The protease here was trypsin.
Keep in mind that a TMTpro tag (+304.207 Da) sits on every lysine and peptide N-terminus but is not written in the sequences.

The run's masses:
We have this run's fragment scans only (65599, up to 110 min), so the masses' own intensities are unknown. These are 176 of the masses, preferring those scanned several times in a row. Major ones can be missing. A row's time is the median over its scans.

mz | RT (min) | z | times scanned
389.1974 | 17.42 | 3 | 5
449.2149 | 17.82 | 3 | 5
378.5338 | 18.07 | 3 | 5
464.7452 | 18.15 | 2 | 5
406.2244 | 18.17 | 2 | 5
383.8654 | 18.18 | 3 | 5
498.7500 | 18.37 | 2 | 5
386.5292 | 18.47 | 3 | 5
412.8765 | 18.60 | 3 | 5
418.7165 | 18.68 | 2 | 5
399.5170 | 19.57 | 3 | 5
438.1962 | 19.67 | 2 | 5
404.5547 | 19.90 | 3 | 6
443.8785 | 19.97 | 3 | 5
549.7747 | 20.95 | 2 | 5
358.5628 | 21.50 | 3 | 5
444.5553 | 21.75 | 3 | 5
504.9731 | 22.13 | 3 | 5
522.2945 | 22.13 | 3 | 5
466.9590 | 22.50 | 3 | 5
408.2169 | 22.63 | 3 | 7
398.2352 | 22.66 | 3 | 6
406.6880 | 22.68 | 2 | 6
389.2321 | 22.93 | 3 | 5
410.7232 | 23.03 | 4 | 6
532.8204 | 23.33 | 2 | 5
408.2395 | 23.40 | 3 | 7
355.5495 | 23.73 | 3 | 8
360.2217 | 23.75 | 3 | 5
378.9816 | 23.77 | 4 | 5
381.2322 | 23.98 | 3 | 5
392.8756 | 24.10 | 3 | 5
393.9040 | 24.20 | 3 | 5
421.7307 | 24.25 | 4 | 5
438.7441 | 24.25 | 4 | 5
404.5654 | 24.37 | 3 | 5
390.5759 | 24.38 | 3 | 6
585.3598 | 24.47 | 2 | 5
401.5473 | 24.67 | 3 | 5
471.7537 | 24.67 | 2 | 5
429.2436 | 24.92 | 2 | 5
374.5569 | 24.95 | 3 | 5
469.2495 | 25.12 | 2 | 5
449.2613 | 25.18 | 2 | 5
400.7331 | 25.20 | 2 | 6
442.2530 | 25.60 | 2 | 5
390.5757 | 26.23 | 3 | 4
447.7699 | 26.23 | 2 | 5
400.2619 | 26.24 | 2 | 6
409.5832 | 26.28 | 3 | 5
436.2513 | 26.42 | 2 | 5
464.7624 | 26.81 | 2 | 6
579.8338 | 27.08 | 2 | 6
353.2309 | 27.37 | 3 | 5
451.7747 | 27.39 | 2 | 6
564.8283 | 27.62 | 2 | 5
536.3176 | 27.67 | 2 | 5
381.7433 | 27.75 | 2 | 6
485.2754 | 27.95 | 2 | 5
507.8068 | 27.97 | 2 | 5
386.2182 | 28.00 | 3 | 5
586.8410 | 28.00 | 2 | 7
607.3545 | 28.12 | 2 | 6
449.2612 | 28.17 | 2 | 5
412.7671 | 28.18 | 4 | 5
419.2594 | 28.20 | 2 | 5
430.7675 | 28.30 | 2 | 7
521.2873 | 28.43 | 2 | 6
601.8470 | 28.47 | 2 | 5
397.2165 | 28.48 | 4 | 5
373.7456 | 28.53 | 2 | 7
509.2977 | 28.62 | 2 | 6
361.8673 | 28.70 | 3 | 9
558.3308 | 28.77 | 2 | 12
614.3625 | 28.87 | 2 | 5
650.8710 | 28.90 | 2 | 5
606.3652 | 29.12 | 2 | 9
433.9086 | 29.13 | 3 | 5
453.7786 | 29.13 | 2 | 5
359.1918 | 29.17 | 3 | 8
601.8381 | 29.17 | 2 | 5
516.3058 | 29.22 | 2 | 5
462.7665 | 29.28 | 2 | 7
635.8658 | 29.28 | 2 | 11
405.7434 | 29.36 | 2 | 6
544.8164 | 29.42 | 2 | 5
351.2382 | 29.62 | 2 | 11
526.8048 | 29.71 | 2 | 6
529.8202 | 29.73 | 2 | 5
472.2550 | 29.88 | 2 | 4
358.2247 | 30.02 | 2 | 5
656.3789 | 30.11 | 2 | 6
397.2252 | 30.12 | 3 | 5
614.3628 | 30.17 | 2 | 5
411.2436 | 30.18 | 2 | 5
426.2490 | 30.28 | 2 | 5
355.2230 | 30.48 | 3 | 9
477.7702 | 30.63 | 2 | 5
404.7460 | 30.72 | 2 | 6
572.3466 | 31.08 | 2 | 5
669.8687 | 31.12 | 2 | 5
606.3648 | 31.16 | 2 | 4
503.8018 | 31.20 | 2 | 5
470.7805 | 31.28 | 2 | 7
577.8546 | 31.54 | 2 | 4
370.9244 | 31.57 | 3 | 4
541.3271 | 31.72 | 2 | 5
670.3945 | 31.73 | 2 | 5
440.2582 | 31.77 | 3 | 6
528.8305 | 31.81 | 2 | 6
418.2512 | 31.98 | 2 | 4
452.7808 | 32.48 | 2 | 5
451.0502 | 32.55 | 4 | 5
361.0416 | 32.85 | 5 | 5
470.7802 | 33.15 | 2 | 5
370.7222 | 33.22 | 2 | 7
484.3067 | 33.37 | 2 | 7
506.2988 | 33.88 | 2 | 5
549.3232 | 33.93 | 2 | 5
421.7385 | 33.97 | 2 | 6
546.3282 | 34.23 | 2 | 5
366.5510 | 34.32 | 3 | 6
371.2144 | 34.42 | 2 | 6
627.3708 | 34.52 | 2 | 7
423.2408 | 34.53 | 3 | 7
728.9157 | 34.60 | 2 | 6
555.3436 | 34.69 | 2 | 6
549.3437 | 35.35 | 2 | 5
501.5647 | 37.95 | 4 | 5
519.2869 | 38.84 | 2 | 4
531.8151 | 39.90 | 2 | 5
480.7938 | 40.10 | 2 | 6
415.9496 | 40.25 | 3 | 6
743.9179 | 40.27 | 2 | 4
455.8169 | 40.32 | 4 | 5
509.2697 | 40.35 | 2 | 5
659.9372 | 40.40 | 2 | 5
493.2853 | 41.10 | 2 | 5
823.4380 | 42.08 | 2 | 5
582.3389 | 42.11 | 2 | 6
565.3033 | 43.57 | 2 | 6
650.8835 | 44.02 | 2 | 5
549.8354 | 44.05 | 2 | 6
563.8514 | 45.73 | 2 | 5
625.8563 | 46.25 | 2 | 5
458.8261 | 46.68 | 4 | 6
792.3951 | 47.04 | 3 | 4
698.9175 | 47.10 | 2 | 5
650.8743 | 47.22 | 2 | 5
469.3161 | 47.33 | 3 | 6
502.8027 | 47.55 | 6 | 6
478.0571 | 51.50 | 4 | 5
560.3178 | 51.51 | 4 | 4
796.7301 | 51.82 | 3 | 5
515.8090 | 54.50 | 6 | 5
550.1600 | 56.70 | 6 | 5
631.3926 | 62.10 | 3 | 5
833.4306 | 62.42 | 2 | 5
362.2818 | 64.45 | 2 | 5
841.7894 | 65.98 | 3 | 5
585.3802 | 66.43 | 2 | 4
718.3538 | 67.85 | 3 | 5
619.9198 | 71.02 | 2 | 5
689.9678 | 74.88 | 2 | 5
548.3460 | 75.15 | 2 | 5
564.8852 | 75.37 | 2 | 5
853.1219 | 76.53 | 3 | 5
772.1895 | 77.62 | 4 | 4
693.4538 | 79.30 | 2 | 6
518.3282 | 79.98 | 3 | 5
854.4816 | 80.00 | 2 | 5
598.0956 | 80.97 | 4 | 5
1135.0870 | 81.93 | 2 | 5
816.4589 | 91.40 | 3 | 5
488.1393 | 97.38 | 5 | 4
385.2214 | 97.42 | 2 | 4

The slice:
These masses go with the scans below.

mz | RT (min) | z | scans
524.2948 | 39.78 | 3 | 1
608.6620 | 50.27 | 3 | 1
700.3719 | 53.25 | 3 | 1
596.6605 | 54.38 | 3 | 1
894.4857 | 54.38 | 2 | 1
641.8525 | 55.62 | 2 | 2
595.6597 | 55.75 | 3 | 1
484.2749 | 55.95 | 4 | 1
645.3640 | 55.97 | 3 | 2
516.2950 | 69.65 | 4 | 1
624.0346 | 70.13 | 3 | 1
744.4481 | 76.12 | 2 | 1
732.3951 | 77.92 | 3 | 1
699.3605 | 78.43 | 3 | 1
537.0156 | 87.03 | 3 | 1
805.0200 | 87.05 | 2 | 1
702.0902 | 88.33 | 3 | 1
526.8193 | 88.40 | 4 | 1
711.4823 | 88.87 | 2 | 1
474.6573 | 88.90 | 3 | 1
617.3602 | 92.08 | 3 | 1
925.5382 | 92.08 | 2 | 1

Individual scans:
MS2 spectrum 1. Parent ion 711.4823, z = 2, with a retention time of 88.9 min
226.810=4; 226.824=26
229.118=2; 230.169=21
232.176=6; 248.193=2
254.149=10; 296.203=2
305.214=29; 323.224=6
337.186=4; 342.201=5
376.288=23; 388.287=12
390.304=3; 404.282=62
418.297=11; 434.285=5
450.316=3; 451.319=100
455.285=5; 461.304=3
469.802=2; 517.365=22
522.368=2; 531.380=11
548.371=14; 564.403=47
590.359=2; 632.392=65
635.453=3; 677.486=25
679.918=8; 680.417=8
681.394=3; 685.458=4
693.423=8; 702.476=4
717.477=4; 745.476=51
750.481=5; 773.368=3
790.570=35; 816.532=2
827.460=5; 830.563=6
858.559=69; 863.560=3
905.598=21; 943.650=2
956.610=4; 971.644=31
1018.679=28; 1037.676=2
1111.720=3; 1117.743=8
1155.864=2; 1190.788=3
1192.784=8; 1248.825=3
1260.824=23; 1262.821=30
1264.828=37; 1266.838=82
Peak assignments: 229.118 [internal ID], 305.214 [intact tag], 342.201 [internal IDL], 376.288 [a1], 404.282 [b1], 451.319 [y1], 455.285 [internal IDLL], 517.365 [b2], 564.403 [y2], 632.392 [b3], 677.486 [y3], 702.476 [parent-H2O++], 717.477 [a4], 745.476 [b4], 790.570 [y4], 830.563 [a5], 858.559 [b5], 905.598 [y5], 943.650 [a6], 971.644 [b6], 1018.679 [y6]
Peptide call: VIDLLIK (0.80) / VLDIIIK (0.20)

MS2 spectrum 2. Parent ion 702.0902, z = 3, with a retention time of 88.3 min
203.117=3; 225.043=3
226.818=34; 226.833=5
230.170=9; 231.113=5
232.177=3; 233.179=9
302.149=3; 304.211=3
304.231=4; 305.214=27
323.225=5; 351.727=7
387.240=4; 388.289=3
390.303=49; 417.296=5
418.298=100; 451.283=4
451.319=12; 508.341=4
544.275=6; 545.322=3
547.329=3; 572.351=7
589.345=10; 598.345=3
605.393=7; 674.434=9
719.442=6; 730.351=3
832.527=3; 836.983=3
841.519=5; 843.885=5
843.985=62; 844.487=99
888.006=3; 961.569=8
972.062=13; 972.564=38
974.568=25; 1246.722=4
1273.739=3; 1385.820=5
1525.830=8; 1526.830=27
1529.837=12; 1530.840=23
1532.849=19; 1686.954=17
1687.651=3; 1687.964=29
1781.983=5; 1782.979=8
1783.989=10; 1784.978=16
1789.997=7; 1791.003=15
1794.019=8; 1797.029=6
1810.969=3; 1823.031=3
Peak assignments: 302.149 [internal PGF], 305.214 [intact tag], 351.727 [y4++], 390.303 [a1], 418.298 [b1], 451.319 [y1], 508.341 [y2], 544.275 [internal PGFLE], 572.351 [y7++], 605.393 [y3], 719.442 [b4], 730.351 [internal PGFLEW], 832.527 [b5], 841.519 [y5-NH3], 843.985 [y12++], 844.487 [y12++ isotope], 961.569 [b6], 1246.722 [b8], 1385.820 [y9], 1686.954 [y12], 1687.964 [y12 isotope]
Peptide call: IPGFLEWVRPPGK (0.99)

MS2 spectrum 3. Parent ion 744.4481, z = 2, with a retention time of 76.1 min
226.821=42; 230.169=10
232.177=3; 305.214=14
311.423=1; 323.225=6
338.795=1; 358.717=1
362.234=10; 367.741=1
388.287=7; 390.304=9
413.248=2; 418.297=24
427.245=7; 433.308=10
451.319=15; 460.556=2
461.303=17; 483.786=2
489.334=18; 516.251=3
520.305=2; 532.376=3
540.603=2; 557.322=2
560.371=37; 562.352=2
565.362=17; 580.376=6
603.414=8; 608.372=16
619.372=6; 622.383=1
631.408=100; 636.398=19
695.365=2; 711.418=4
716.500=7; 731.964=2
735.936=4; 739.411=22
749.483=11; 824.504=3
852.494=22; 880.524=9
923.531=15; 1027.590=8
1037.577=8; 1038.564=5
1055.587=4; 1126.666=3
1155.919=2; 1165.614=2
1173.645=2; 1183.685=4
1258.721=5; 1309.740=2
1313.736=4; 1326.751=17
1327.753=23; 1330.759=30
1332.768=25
Peak assignments: 305.214 [intact tag], 362.234 [b1], 433.308 [a2], 451.319 [y1], 461.303 [b2], 565.362 [y2], 580.376 [a3], 608.372 [b3], 619.372 [y3-NH3], 636.398 [y3], 711.418 [a4], 735.936 [parent-NH3++], 739.411 [b4], 749.483 [y4], 824.504 [a5], 852.494 [b5], 880.524 [y5], 923.531 [b6], 1027.590 [y6], 1037.577 [b7], 1126.666 [y7]
Peptide call: GVFMLANK (0.99)

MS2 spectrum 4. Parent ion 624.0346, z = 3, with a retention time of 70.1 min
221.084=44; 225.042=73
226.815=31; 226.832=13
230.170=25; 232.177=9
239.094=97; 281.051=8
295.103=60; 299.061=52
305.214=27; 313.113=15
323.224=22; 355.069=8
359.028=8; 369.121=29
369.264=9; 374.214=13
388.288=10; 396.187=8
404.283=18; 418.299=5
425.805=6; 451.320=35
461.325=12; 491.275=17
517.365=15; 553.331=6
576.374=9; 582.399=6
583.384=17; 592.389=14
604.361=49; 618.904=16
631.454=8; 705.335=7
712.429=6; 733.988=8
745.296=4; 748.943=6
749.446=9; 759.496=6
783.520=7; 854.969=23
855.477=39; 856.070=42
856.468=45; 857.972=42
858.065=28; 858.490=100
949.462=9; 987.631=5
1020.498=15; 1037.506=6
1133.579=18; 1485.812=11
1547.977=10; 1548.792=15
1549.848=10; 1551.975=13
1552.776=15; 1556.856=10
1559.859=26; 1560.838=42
Peak assignments: 305.214 [intact tag], 369.264 [b1++], 374.214 [y3], 425.805 [b2++], 461.325 [b3++], 583.384 [b5++], 618.904 [b6++], 705.335 [y6], 748.943 [b8++], 749.446 [b8++ isotope], 949.462 [y8], 1020.498 [y9], 1133.579 [y10]
Peptide call: KLALMAMEQAR (0.90)

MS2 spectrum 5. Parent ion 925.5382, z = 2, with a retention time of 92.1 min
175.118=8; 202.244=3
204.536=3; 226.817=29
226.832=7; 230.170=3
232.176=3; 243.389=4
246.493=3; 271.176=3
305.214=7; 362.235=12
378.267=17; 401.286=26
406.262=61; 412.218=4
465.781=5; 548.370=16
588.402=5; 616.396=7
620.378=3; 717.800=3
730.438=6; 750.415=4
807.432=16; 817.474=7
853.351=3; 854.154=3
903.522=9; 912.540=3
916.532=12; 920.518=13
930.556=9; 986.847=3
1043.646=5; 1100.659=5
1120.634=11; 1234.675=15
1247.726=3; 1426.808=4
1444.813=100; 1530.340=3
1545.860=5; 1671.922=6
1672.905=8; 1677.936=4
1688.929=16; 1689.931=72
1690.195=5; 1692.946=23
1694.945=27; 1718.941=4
Peak assignments: 175.118 [y1], 271.176 [y2-NH3], 305.214 [intact tag], 378.267 [a1], 401.286 [y3], 406.262 [b1], 412.218 [internal PLNS], 588.402 [a3], 616.396 [b3], 730.438 [b4], 750.415 [y6], 807.432 [y7], 817.474 [b5], 912.540 [b6-H2O], 916.532 [parent-H2O++], 920.518 [y8], 930.556 [b6], 1043.646 [b7], 1100.659 [b8], 1120.634 [y10], 1234.675 [y11], 1247.726 [b9], 1426.808 [y13-H2O], 1444.813 [y13], 1545.860 [b12-NH3]
Peptide call: TPLNSIIGFSDILR (0.99)

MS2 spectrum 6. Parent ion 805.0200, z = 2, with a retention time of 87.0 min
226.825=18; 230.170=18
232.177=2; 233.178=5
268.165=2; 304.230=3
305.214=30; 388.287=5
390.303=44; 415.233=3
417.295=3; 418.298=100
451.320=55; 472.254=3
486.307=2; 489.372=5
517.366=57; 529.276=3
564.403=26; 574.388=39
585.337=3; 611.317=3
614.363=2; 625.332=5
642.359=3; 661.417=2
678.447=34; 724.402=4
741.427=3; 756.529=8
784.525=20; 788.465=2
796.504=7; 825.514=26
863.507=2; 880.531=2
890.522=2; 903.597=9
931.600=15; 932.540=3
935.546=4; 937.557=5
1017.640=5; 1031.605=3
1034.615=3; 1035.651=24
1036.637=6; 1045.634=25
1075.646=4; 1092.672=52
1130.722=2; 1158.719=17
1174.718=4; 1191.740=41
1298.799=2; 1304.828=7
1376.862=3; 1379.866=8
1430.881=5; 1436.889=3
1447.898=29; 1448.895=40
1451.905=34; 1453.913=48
Peak assignments: 268.165 [internal GPL], 305.214 [intact tag], 390.303 [a1], 415.233 [internal GPLF], 418.298 [b1], 451.320 [y1], 472.254 [internal PLFN], 489.372 [a2], 517.366 [b2], 564.403 [y2], 574.388 [b3], 585.337 [internal PLFNI], 661.417 [y3-NH3], 678.447 [y3], 756.529 [a5], 784.525 [b5], 796.504 [parent-NH3++], 825.514 [y4], 903.597 [a6], 931.600 [b6], 1017.640 [a7], 1035.651 [y6], 1045.634 [b7], 1075.646 [y7-NH3], 1092.672 [y7], 1130.722 [a8], 1158.719 [b8], 1174.718 [y8-NH3], 1191.740 [y8]
Peptide call: IVGPLFNIK (0.99)

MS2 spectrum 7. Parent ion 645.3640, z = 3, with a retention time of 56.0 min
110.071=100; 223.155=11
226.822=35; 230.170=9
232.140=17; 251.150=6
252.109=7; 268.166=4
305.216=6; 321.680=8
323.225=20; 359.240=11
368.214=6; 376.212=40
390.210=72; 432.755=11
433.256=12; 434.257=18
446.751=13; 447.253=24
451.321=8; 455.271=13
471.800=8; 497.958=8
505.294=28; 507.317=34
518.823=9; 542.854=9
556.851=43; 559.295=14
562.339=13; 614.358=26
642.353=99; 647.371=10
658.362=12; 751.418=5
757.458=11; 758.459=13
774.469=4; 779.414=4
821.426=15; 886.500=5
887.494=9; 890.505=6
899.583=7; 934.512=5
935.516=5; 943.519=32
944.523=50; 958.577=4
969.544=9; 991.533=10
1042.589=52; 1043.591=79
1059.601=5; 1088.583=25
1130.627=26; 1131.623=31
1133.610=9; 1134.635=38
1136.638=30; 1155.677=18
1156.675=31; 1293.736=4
Peak assignments: 110.071 [immonium H], 305.216 [intact tag], 321.680 [b3++], 359.240 [y3], 390.210 [b4++], 434.257 [b1], 446.751 [b5++], 505.294 [b2], 614.358 [a3], 642.353 [b3], 751.418 [a4], 757.458 [y7], 779.414 [b4], 886.500 [y8], 943.519 [y9], 1042.589 [y10], 1155.677 [y11]
Peptide call: EAHHIVGEAVVEAIR (0.99)

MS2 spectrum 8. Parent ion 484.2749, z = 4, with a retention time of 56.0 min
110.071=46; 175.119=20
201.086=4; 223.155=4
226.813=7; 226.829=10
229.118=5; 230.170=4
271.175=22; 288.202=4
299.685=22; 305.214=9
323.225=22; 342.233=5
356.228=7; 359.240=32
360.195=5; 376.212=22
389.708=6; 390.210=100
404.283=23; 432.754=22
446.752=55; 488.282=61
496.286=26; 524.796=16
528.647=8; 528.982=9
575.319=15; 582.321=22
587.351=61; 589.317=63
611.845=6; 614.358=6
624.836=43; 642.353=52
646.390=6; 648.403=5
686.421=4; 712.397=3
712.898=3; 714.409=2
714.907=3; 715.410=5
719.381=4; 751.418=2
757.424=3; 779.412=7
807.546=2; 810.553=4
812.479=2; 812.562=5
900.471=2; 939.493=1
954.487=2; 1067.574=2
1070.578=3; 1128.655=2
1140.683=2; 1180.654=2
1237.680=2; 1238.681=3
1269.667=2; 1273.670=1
The same neutral mass as scan 7, at another charge and at about the same time. Shared peaks include scan 7's b3, b4, b4++, b5++ and y3.
Peak assignments: 110.071 [immonium H], 175.119 [y1], 201.086 [internal EA], 229.118 [internal VE], 271.175 [y2-NH3], 288.202 [y2], 305.214 [intact tag], 359.240 [y3], 390.210 [b4++], 446.752 [b5++], 488.282 [y4], 496.286 [b6++], 524.796 [b7++], 587.351 [y5], 589.317 [b8++], 614.358 [a3], 624.836 [b9++], 642.353 [b3], 686.421 [y6], 751.418 [a4], 779.412 [b4]
Peptide call: EAHHIVGEAVVEAIR (0.99)

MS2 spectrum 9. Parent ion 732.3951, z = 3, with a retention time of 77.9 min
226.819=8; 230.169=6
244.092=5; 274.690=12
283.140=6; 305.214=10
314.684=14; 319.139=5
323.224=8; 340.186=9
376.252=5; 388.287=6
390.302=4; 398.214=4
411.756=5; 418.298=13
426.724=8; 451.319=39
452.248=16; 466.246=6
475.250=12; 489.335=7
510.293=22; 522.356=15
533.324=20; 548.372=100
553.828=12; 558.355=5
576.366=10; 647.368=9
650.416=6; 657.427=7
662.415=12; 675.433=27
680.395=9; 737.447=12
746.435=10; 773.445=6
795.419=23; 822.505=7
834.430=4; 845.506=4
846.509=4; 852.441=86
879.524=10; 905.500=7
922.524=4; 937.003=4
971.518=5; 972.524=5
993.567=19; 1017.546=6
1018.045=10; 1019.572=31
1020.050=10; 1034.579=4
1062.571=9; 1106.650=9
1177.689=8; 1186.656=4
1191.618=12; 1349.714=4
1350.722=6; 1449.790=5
Peak assignments: 244.092 [internal DQ], 274.690 [y2++], 305.214 [intact tag], 340.186 [internal PLE], 390.302 [a1], 418.298 [b1], 451.319 [y1], 533.324 [b2], 548.372 [y2], 662.415 [y3], 680.395 [b3], 773.445 [y4-NH3], 795.419 [b4], 834.430 [b5-H2O], 852.441 [b5], 905.500 [y5], 1034.579 [a7], 1062.571 [b7], 1191.618 [b8]
Peptide call: IDFDGPLEVDQNPK (0.90)
Likely co-fragmented peptide: AISVFGNLAPGQSQAK [z=3] - 489.335 [b2], 522.356 [y2], 576.366 [b3], 650.416 [y3], 675.433 [b4], 737.447 [y4], 822.505 [b5], 879.524 [b6], 922.524 [y6], 993.567 [b7], 1106.650 [b8], 1177.689 [b9]

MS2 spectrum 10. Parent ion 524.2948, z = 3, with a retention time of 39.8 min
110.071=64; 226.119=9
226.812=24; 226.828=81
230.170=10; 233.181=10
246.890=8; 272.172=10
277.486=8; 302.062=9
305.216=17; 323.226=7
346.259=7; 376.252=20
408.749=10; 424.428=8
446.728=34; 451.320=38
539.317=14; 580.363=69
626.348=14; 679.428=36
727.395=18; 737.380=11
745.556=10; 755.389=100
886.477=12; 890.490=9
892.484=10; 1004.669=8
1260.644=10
Peak assignments: 110.071 [immonium H], 305.216 [intact tag], 376.252 [b1], 408.749 [y4++], 446.728 [b5++], 451.320 [y1], 539.317 [b2], 580.363 [y2], 626.348 [b3], 679.428 [y3], 727.395 [a4], 737.380 [b4-H2O], 755.389 [b4]
Peptide call: AYSEHVEK (0.99)

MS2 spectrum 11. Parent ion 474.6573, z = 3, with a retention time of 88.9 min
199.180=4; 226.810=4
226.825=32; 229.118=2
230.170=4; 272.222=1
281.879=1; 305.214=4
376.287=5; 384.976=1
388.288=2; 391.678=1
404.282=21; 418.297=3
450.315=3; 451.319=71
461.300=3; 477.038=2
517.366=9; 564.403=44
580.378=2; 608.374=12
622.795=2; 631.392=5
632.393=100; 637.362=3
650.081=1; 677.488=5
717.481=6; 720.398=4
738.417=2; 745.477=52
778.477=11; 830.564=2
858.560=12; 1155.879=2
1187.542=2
Peak assignments: 229.118 [internal ID], 305.214 [intact tag], 376.287 [a1], 404.282 [b1], 451.319 [y1], 517.366 [b2], 564.403 [y2], 632.393 [b3], 677.488 [y3], 717.481 [a4], 745.477 [b4], 830.564 [a5], 858.560 [b5]
Peptide call: VIDLLIK (0.80) / VLDIIIK (0.20)

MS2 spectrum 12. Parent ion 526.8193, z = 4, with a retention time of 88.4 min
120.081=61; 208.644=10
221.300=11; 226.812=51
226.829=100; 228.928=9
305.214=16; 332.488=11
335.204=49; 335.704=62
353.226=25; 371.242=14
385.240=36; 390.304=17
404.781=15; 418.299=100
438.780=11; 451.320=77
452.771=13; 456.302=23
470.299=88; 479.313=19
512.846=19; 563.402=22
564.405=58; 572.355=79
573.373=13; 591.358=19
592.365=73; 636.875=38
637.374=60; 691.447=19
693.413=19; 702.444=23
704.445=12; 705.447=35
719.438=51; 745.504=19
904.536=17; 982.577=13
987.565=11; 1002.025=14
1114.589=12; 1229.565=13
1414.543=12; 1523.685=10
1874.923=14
The same neutral mass as scan 2, in a different charge state and at about the same time. Recurring here: scan 2's b1, b4, y1 and y7++.
Peak assignments: 120.081 [immonium F], 305.214 [intact tag], 390.304 [a1], 418.299 [b1], 451.320 [y1], 479.313 [y6++], 572.355 [y7++], 636.875 [y8++], 637.374 [y8++ isotope], 691.447 [a4], 693.413 [y9++], 702.444 [y4], 719.438 [b4]
Peptide call: IPGFLEWVRPPGK (0.99)

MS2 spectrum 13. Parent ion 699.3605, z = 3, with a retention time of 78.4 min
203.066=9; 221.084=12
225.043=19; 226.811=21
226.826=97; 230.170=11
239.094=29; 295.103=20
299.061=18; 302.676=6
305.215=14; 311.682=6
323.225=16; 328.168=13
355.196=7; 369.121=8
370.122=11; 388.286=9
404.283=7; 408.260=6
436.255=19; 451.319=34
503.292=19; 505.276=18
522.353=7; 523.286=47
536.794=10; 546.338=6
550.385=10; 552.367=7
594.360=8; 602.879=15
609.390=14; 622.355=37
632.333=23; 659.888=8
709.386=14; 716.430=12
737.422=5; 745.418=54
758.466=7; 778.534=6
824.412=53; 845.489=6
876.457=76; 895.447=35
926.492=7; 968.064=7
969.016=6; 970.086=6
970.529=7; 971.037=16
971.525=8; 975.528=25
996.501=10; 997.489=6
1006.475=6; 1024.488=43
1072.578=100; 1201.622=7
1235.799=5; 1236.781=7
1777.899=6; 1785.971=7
Peak assignments: 203.066 [internal SD], 305.215 [intact tag], 328.168 [internal PVM], 408.260 [a1], 436.255 [b1], 503.292 [y4], 505.276 [b2-H2O], 523.286 [b2], 536.794 [y9++], 594.360 [a3], 622.355 [b3], 632.333 [y5], 709.386 [b4], 745.418 [y6], 824.412 [b5], 876.457 [y7], 895.447 [b6], 975.528 [y8], 996.501 [a7], 1006.475 [b7-H2O], 1024.488 [b7], 1072.578 [y9], 1201.622 [y10]
Peptide call: MSVSDAEPVMLEQISR (0.99)

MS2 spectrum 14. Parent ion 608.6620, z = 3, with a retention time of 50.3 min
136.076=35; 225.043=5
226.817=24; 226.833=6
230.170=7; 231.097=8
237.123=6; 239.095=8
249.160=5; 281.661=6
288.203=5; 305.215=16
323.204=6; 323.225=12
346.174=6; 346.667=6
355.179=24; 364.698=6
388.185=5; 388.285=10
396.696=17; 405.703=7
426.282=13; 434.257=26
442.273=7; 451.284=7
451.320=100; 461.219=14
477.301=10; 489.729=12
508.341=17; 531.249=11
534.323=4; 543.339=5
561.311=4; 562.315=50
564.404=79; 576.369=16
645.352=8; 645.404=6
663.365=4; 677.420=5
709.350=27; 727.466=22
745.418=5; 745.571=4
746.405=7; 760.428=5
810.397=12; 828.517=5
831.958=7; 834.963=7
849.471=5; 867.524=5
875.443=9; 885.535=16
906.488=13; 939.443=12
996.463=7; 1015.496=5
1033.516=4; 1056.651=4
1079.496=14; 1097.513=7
Peak assignments: 136.076 [immonium Y], 231.097 [internal TE], 305.215 [intact tag], 434.257 [b1], 451.320 [y1], 534.323 [a2], 562.315 [b2], 564.404 [y2], 645.352 [b3-CH4SO], 709.350 [b3], 727.466 [y3], 746.405 [b4-CH4SO], 810.397 [b4], 828.517 [y4], 867.524 [y5-H2O], 875.443 [b5-CH4SO], 885.535 [y5], 939.443 [b5], 996.463 [b6], 1033.516 [b7-CH4SO], 1079.496 [b7-H2O], 1097.513 [b7]
Peptide call: EQM[Oxidation]TEGTYLK (0.99)

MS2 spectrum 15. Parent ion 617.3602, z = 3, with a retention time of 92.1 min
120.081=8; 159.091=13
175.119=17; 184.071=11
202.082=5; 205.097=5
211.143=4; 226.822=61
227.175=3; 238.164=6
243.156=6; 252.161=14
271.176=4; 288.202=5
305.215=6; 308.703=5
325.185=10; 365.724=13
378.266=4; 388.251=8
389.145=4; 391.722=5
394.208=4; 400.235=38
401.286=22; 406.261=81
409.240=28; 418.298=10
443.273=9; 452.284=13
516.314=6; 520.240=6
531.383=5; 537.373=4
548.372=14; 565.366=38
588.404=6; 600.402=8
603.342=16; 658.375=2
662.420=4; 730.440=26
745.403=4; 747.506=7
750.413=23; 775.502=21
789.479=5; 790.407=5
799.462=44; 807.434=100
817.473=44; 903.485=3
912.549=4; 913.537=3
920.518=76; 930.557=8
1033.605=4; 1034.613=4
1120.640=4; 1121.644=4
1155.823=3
Same neutral mass as scan 5, in a different charge state and at about the same time. Recurring here: scan 5's b5, b6, y1, y3, y6, y7, y8 and y10.
Peak assignments: 120.081 [immonium F], 175.119 [y1], 184.071 [internal NS-H2O], 202.082 [internal NS], 205.097 [internal GF], 211.143 [internal PL], 227.175 [internal II], 271.176 [y2-NH3], 288.202 [y2], 305.215 [intact tag], 325.185 [internal PLN], 378.266 [a1], 401.286 [y3], 406.261 [b1], 516.314 [y4], 588.404 [a3], 603.342 [y5], 730.440 [b4], 750.413 [y6], 789.479 [a5], 790.407 [y7-NH3], 799.462 [b5-H2O], 807.434 [y7], 817.473 [b5], 903.485 [y8-NH3], 912.549 [b6-H2O], 913.537 [b6-NH3], 920.518 [y8], 930.557 [b6], 1033.605 [y9], 1034.613 [y9 isotope], 1120.640 [y10], 1121.644 [y10 isotope]
Peptide call: TPLNSIIGFSDILR (0.99)

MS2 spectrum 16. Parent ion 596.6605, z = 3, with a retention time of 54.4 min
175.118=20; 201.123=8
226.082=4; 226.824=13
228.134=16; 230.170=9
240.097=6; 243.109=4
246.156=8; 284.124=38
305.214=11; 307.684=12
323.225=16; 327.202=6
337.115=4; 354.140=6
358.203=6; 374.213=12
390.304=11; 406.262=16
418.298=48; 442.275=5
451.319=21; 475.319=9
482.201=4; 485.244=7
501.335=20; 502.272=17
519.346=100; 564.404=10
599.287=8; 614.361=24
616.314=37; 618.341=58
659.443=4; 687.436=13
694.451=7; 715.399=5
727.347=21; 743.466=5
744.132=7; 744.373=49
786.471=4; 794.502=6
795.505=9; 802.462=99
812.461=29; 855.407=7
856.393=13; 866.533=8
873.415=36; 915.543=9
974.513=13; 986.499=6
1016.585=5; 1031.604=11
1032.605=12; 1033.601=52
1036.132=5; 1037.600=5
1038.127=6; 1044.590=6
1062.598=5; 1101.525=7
Peak assignments: 175.118 [y1], 243.109 [internal QN], 246.156 [y2], 284.124 [internal PAD], 305.214 [intact tag], 374.213 [y3], 390.304 [a1], 418.298 [b1], 485.244 [y4-NH3], 501.335 [b2-H2O], 502.272 [y4], 519.346 [b2], 599.287 [y5-NH3], 616.314 [y5], 659.443 [a4], 687.436 [b4], 727.347 [y6-NH3], 744.373 [y6], 802.462 [b5], 855.407 [y7-H2O], 856.393 [y7-NH3], 873.415 [y7], 915.543 [b6], 986.499 [y8], 1044.590 [b7], 1101.525 [y9]
Peptide call: ITPADLEQNQQAR (0.90)

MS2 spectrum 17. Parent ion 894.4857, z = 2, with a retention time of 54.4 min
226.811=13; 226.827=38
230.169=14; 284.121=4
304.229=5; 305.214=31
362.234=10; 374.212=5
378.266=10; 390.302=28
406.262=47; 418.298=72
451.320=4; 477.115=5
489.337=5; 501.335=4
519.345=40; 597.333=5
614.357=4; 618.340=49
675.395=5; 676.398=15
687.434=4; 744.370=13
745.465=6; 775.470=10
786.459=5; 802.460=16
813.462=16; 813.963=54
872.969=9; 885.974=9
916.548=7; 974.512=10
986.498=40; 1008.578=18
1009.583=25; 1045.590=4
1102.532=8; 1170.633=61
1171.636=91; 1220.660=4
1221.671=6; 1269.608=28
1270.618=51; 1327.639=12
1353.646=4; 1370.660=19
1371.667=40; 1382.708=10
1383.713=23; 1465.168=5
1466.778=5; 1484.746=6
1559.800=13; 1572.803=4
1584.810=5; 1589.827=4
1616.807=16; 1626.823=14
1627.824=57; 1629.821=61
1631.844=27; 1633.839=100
The same neutral mass as scan 16, in a different charge state and at about the same time. The peaks in common include that scan's b1, b2, b4, b5, y3, y6 and y8.
Peak assignments: 284.121 [internal PAD], 305.214 [intact tag], 374.212 [y3], 390.302 [a1], 418.298 [b1], 501.335 [b2-H2O], 519.345 [b2], 687.434 [b4], 744.370 [y6], 802.460 [b5], 885.974 [parent-NH3++], 986.498 [y8], 1269.608 [y11], 1353.646 [y12-NH3], 1370.660 [y12]
Peptide call: ITPADLEQNQQAR (0.98)

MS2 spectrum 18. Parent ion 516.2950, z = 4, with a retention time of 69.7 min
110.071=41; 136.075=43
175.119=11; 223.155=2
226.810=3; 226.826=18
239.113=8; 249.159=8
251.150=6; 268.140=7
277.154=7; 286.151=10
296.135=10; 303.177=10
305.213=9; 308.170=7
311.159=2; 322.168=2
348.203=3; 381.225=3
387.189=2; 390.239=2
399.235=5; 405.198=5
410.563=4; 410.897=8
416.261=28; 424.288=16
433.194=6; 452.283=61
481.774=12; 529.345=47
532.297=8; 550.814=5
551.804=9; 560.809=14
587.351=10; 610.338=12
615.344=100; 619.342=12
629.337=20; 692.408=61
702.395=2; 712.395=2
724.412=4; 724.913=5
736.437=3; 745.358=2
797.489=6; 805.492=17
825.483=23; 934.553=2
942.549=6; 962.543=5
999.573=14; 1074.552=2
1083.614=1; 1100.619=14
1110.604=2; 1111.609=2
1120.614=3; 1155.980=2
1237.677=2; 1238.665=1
Peak assignments: 110.071 [immonium H], 136.075 [immonium Y], 175.119 [y1], 223.155 [internal LH-CO], 239.113 [internal HT], 249.159 [internal IY-CO], 251.150 [internal LH], 277.154 [internal IY], 286.151 [y2-NH3], 296.135 [internal HTG], 303.177 [y2], 305.213 [intact tag], 308.170 [internal GHI], 348.203 [internal PLH], 390.239 [internal IYL], 399.235 [y3-NH3], 416.261 [y3], 424.288 [a1], 433.194 [internal HTGH], 452.283 [b1], 481.774 [b5++], 529.345 [y4], 532.297 [b6++], 550.814 [y9++], 551.804 [b7-H2O++], 560.809 [b7++], 587.351 [a2], 610.338 [y10-H2O++], 615.344 [b2], 619.342 [y10++], 629.337 [b8++], 692.408 [y5], 712.395 [b3], 724.412 [y12++], 724.913 [y12++ isotope], 797.489 [a4], 805.492 [y6], 825.483 [b4], 942.549 [y7], 962.543 [b5], 999.573 [y8], 1100.619 [y9], 1120.614 [b7], 1237.677 [y10]
Peptide call: FYPLHTGHIYLIQR (0.99)

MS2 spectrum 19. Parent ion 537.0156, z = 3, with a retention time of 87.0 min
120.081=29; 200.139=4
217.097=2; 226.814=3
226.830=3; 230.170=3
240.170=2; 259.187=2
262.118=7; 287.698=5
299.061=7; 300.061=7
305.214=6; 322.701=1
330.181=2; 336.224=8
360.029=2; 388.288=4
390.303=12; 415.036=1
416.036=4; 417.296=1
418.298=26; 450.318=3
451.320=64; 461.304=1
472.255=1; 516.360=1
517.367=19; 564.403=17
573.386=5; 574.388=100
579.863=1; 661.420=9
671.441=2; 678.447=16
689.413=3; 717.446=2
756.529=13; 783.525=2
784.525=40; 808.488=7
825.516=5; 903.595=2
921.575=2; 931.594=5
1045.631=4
Same neutral mass as scan 6, at another charge and at about the same time. The peaks in common include that scan's b3, b5, b6, b7, y1, y2, y3 and y4.
Peak assignments: 120.081 [immonium F], 262.118 [internal FN], 305.214 [intact tag], 390.303 [a1], 418.298 [b1], 451.320 [y1], 472.255 [internal PLFN], 517.367 [b2], 564.403 [y2], 574.388 [b3], 661.420 [y3-NH3], 671.441 [b4], 678.447 [y3], 756.529 [a5], 784.525 [b5], 808.488 [y4-NH3], 825.516 [y4], 903.595 [a6], 921.575 [y5-NH3], 931.594 [b6], 1045.631 [b7]
Peptide call: IVGPLFNIK (0.99)

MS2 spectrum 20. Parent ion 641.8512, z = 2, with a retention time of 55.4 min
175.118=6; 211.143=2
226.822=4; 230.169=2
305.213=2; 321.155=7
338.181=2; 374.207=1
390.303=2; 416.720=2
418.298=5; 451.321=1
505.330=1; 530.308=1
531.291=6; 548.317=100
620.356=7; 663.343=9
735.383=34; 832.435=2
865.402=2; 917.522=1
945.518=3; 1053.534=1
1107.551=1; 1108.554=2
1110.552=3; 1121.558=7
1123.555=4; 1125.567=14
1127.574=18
Peak assignments: 175.118 [y1], 211.143 [internal PI], 305.213 [intact tag], 321.155 [y2-NH3], 338.181 [y2], 374.207 [internal PIY], 390.303 [a1], 418.298 [b1], 505.330 [b2], 530.308 [y4-H2O], 531.291 [y4-NH3], 548.317 [y4], 620.356 [b3], 663.343 [y5], 735.383 [b4], 832.435 [b5], 865.402 [y7], 917.522 [a6], 945.518 [b6]
Peptide call: LSDDPIYR (0.99)

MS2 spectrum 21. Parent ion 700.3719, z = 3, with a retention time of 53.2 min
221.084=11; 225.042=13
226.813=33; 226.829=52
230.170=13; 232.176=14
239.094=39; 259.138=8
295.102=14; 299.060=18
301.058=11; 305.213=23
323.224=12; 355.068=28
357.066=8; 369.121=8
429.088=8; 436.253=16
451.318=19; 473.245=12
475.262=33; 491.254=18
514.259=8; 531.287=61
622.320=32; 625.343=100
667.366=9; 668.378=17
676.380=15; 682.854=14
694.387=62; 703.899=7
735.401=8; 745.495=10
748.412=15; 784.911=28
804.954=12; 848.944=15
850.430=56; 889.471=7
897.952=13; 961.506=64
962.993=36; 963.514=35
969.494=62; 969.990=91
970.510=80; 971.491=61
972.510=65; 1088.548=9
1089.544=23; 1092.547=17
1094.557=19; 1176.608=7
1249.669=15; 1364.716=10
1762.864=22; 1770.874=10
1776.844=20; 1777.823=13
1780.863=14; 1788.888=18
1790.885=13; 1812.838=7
Peak assignments: 305.213 [intact tag], 436.253 [b1], 475.262 [b2-H2O], 514.259 [y4-NH3], 531.287 [y4], 622.320 [b3], 625.343 [y8++], 682.854 [y9++], 735.401 [b4], 784.911 [b9++], 848.944 [b10++], 850.430 [b5], 962.993 [b12++], 1249.669 [y8], 1364.716 [y9]
Peptide call: MGELN[Deamidated]GNKDQLDR (0.99)

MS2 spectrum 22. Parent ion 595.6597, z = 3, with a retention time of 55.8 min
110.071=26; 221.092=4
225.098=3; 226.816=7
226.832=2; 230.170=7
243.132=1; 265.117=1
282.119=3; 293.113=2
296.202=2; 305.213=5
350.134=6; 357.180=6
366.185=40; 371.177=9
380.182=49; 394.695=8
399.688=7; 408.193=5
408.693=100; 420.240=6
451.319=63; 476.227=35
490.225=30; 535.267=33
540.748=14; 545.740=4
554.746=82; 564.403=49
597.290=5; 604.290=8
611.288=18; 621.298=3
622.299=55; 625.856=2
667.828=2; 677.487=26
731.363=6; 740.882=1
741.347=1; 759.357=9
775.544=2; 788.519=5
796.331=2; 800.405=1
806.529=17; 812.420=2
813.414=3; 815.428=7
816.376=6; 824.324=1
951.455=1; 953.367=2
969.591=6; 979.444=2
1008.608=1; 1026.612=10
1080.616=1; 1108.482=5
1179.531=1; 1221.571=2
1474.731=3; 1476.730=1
Peak assignments: 110.071 [immonium H], 221.092 [internal GY], 225.098 [internal SH], 243.132 [internal EL], 265.117 [internal YE-CO], 282.119 [internal SHG], 293.113 [internal YE], 305.213 [intact tag], 350.134 [internal GYE], 371.177 [b4-H2O++], 380.182 [b4++], 399.688 [b5-H2O++], 408.693 [b5++], 420.240 [b1], 451.319 [y1], 490.225 [b6++], 535.267 [b2], 545.740 [b7-H2O++], 554.746 [b7++], 564.403 [y2], 604.290 [b3-H2O], 611.288 [b8++], 622.299 [b3], 625.856 [y8++], 667.828 [b9++], 677.487 [y3], 731.363 [a4], 741.347 [b4-H2O], 759.357 [b4], 788.519 [y4-H2O], 806.529 [y4], 816.376 [b5], 969.591 [y5], 979.444 [b6], 1008.608 [y6-H2O], 1026.612 [y6], 1108.482 [b7], 1221.571 [b8]
Peptide call: DDSHGYELIK (0.99)

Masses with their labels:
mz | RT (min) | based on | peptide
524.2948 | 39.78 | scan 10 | AYSEHVEK
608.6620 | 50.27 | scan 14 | EQM[Oxidation]TEGTYLK
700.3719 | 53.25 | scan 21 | MGELN[Deamidated]GNKDQLDR
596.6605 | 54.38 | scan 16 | ITPADLEQNQQAR
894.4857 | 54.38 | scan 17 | ITPADLEQNQQAR
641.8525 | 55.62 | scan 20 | LSDDPIYR
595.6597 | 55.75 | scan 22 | DDSHGYELIK
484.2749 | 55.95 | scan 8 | EAHHIVGEAVVEAIR
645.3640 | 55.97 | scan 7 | EAHHIVGEAVVEAIR
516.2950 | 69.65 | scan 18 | FYPLHTGHIYLIQR
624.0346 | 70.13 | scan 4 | KLALMAMEQAR
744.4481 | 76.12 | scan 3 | GVFMLANK
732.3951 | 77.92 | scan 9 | IDFDGPLEVDQNPK
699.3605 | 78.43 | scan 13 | MSVSDAEPVMLEQISR
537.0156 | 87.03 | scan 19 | IVGPLFNIK
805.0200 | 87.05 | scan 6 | IVGPLFNIK
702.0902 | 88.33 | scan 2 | IPGFLEWVRPPGK
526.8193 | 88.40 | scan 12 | IPGFLEWVRPPGK
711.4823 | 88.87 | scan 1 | VIDLLIK (I or L uncertain)
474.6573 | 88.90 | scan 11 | VIDLLIK (I or L uncertain)
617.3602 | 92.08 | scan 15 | TPLNSIIGFSDILR
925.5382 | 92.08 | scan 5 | TPLNSIIGFSDILR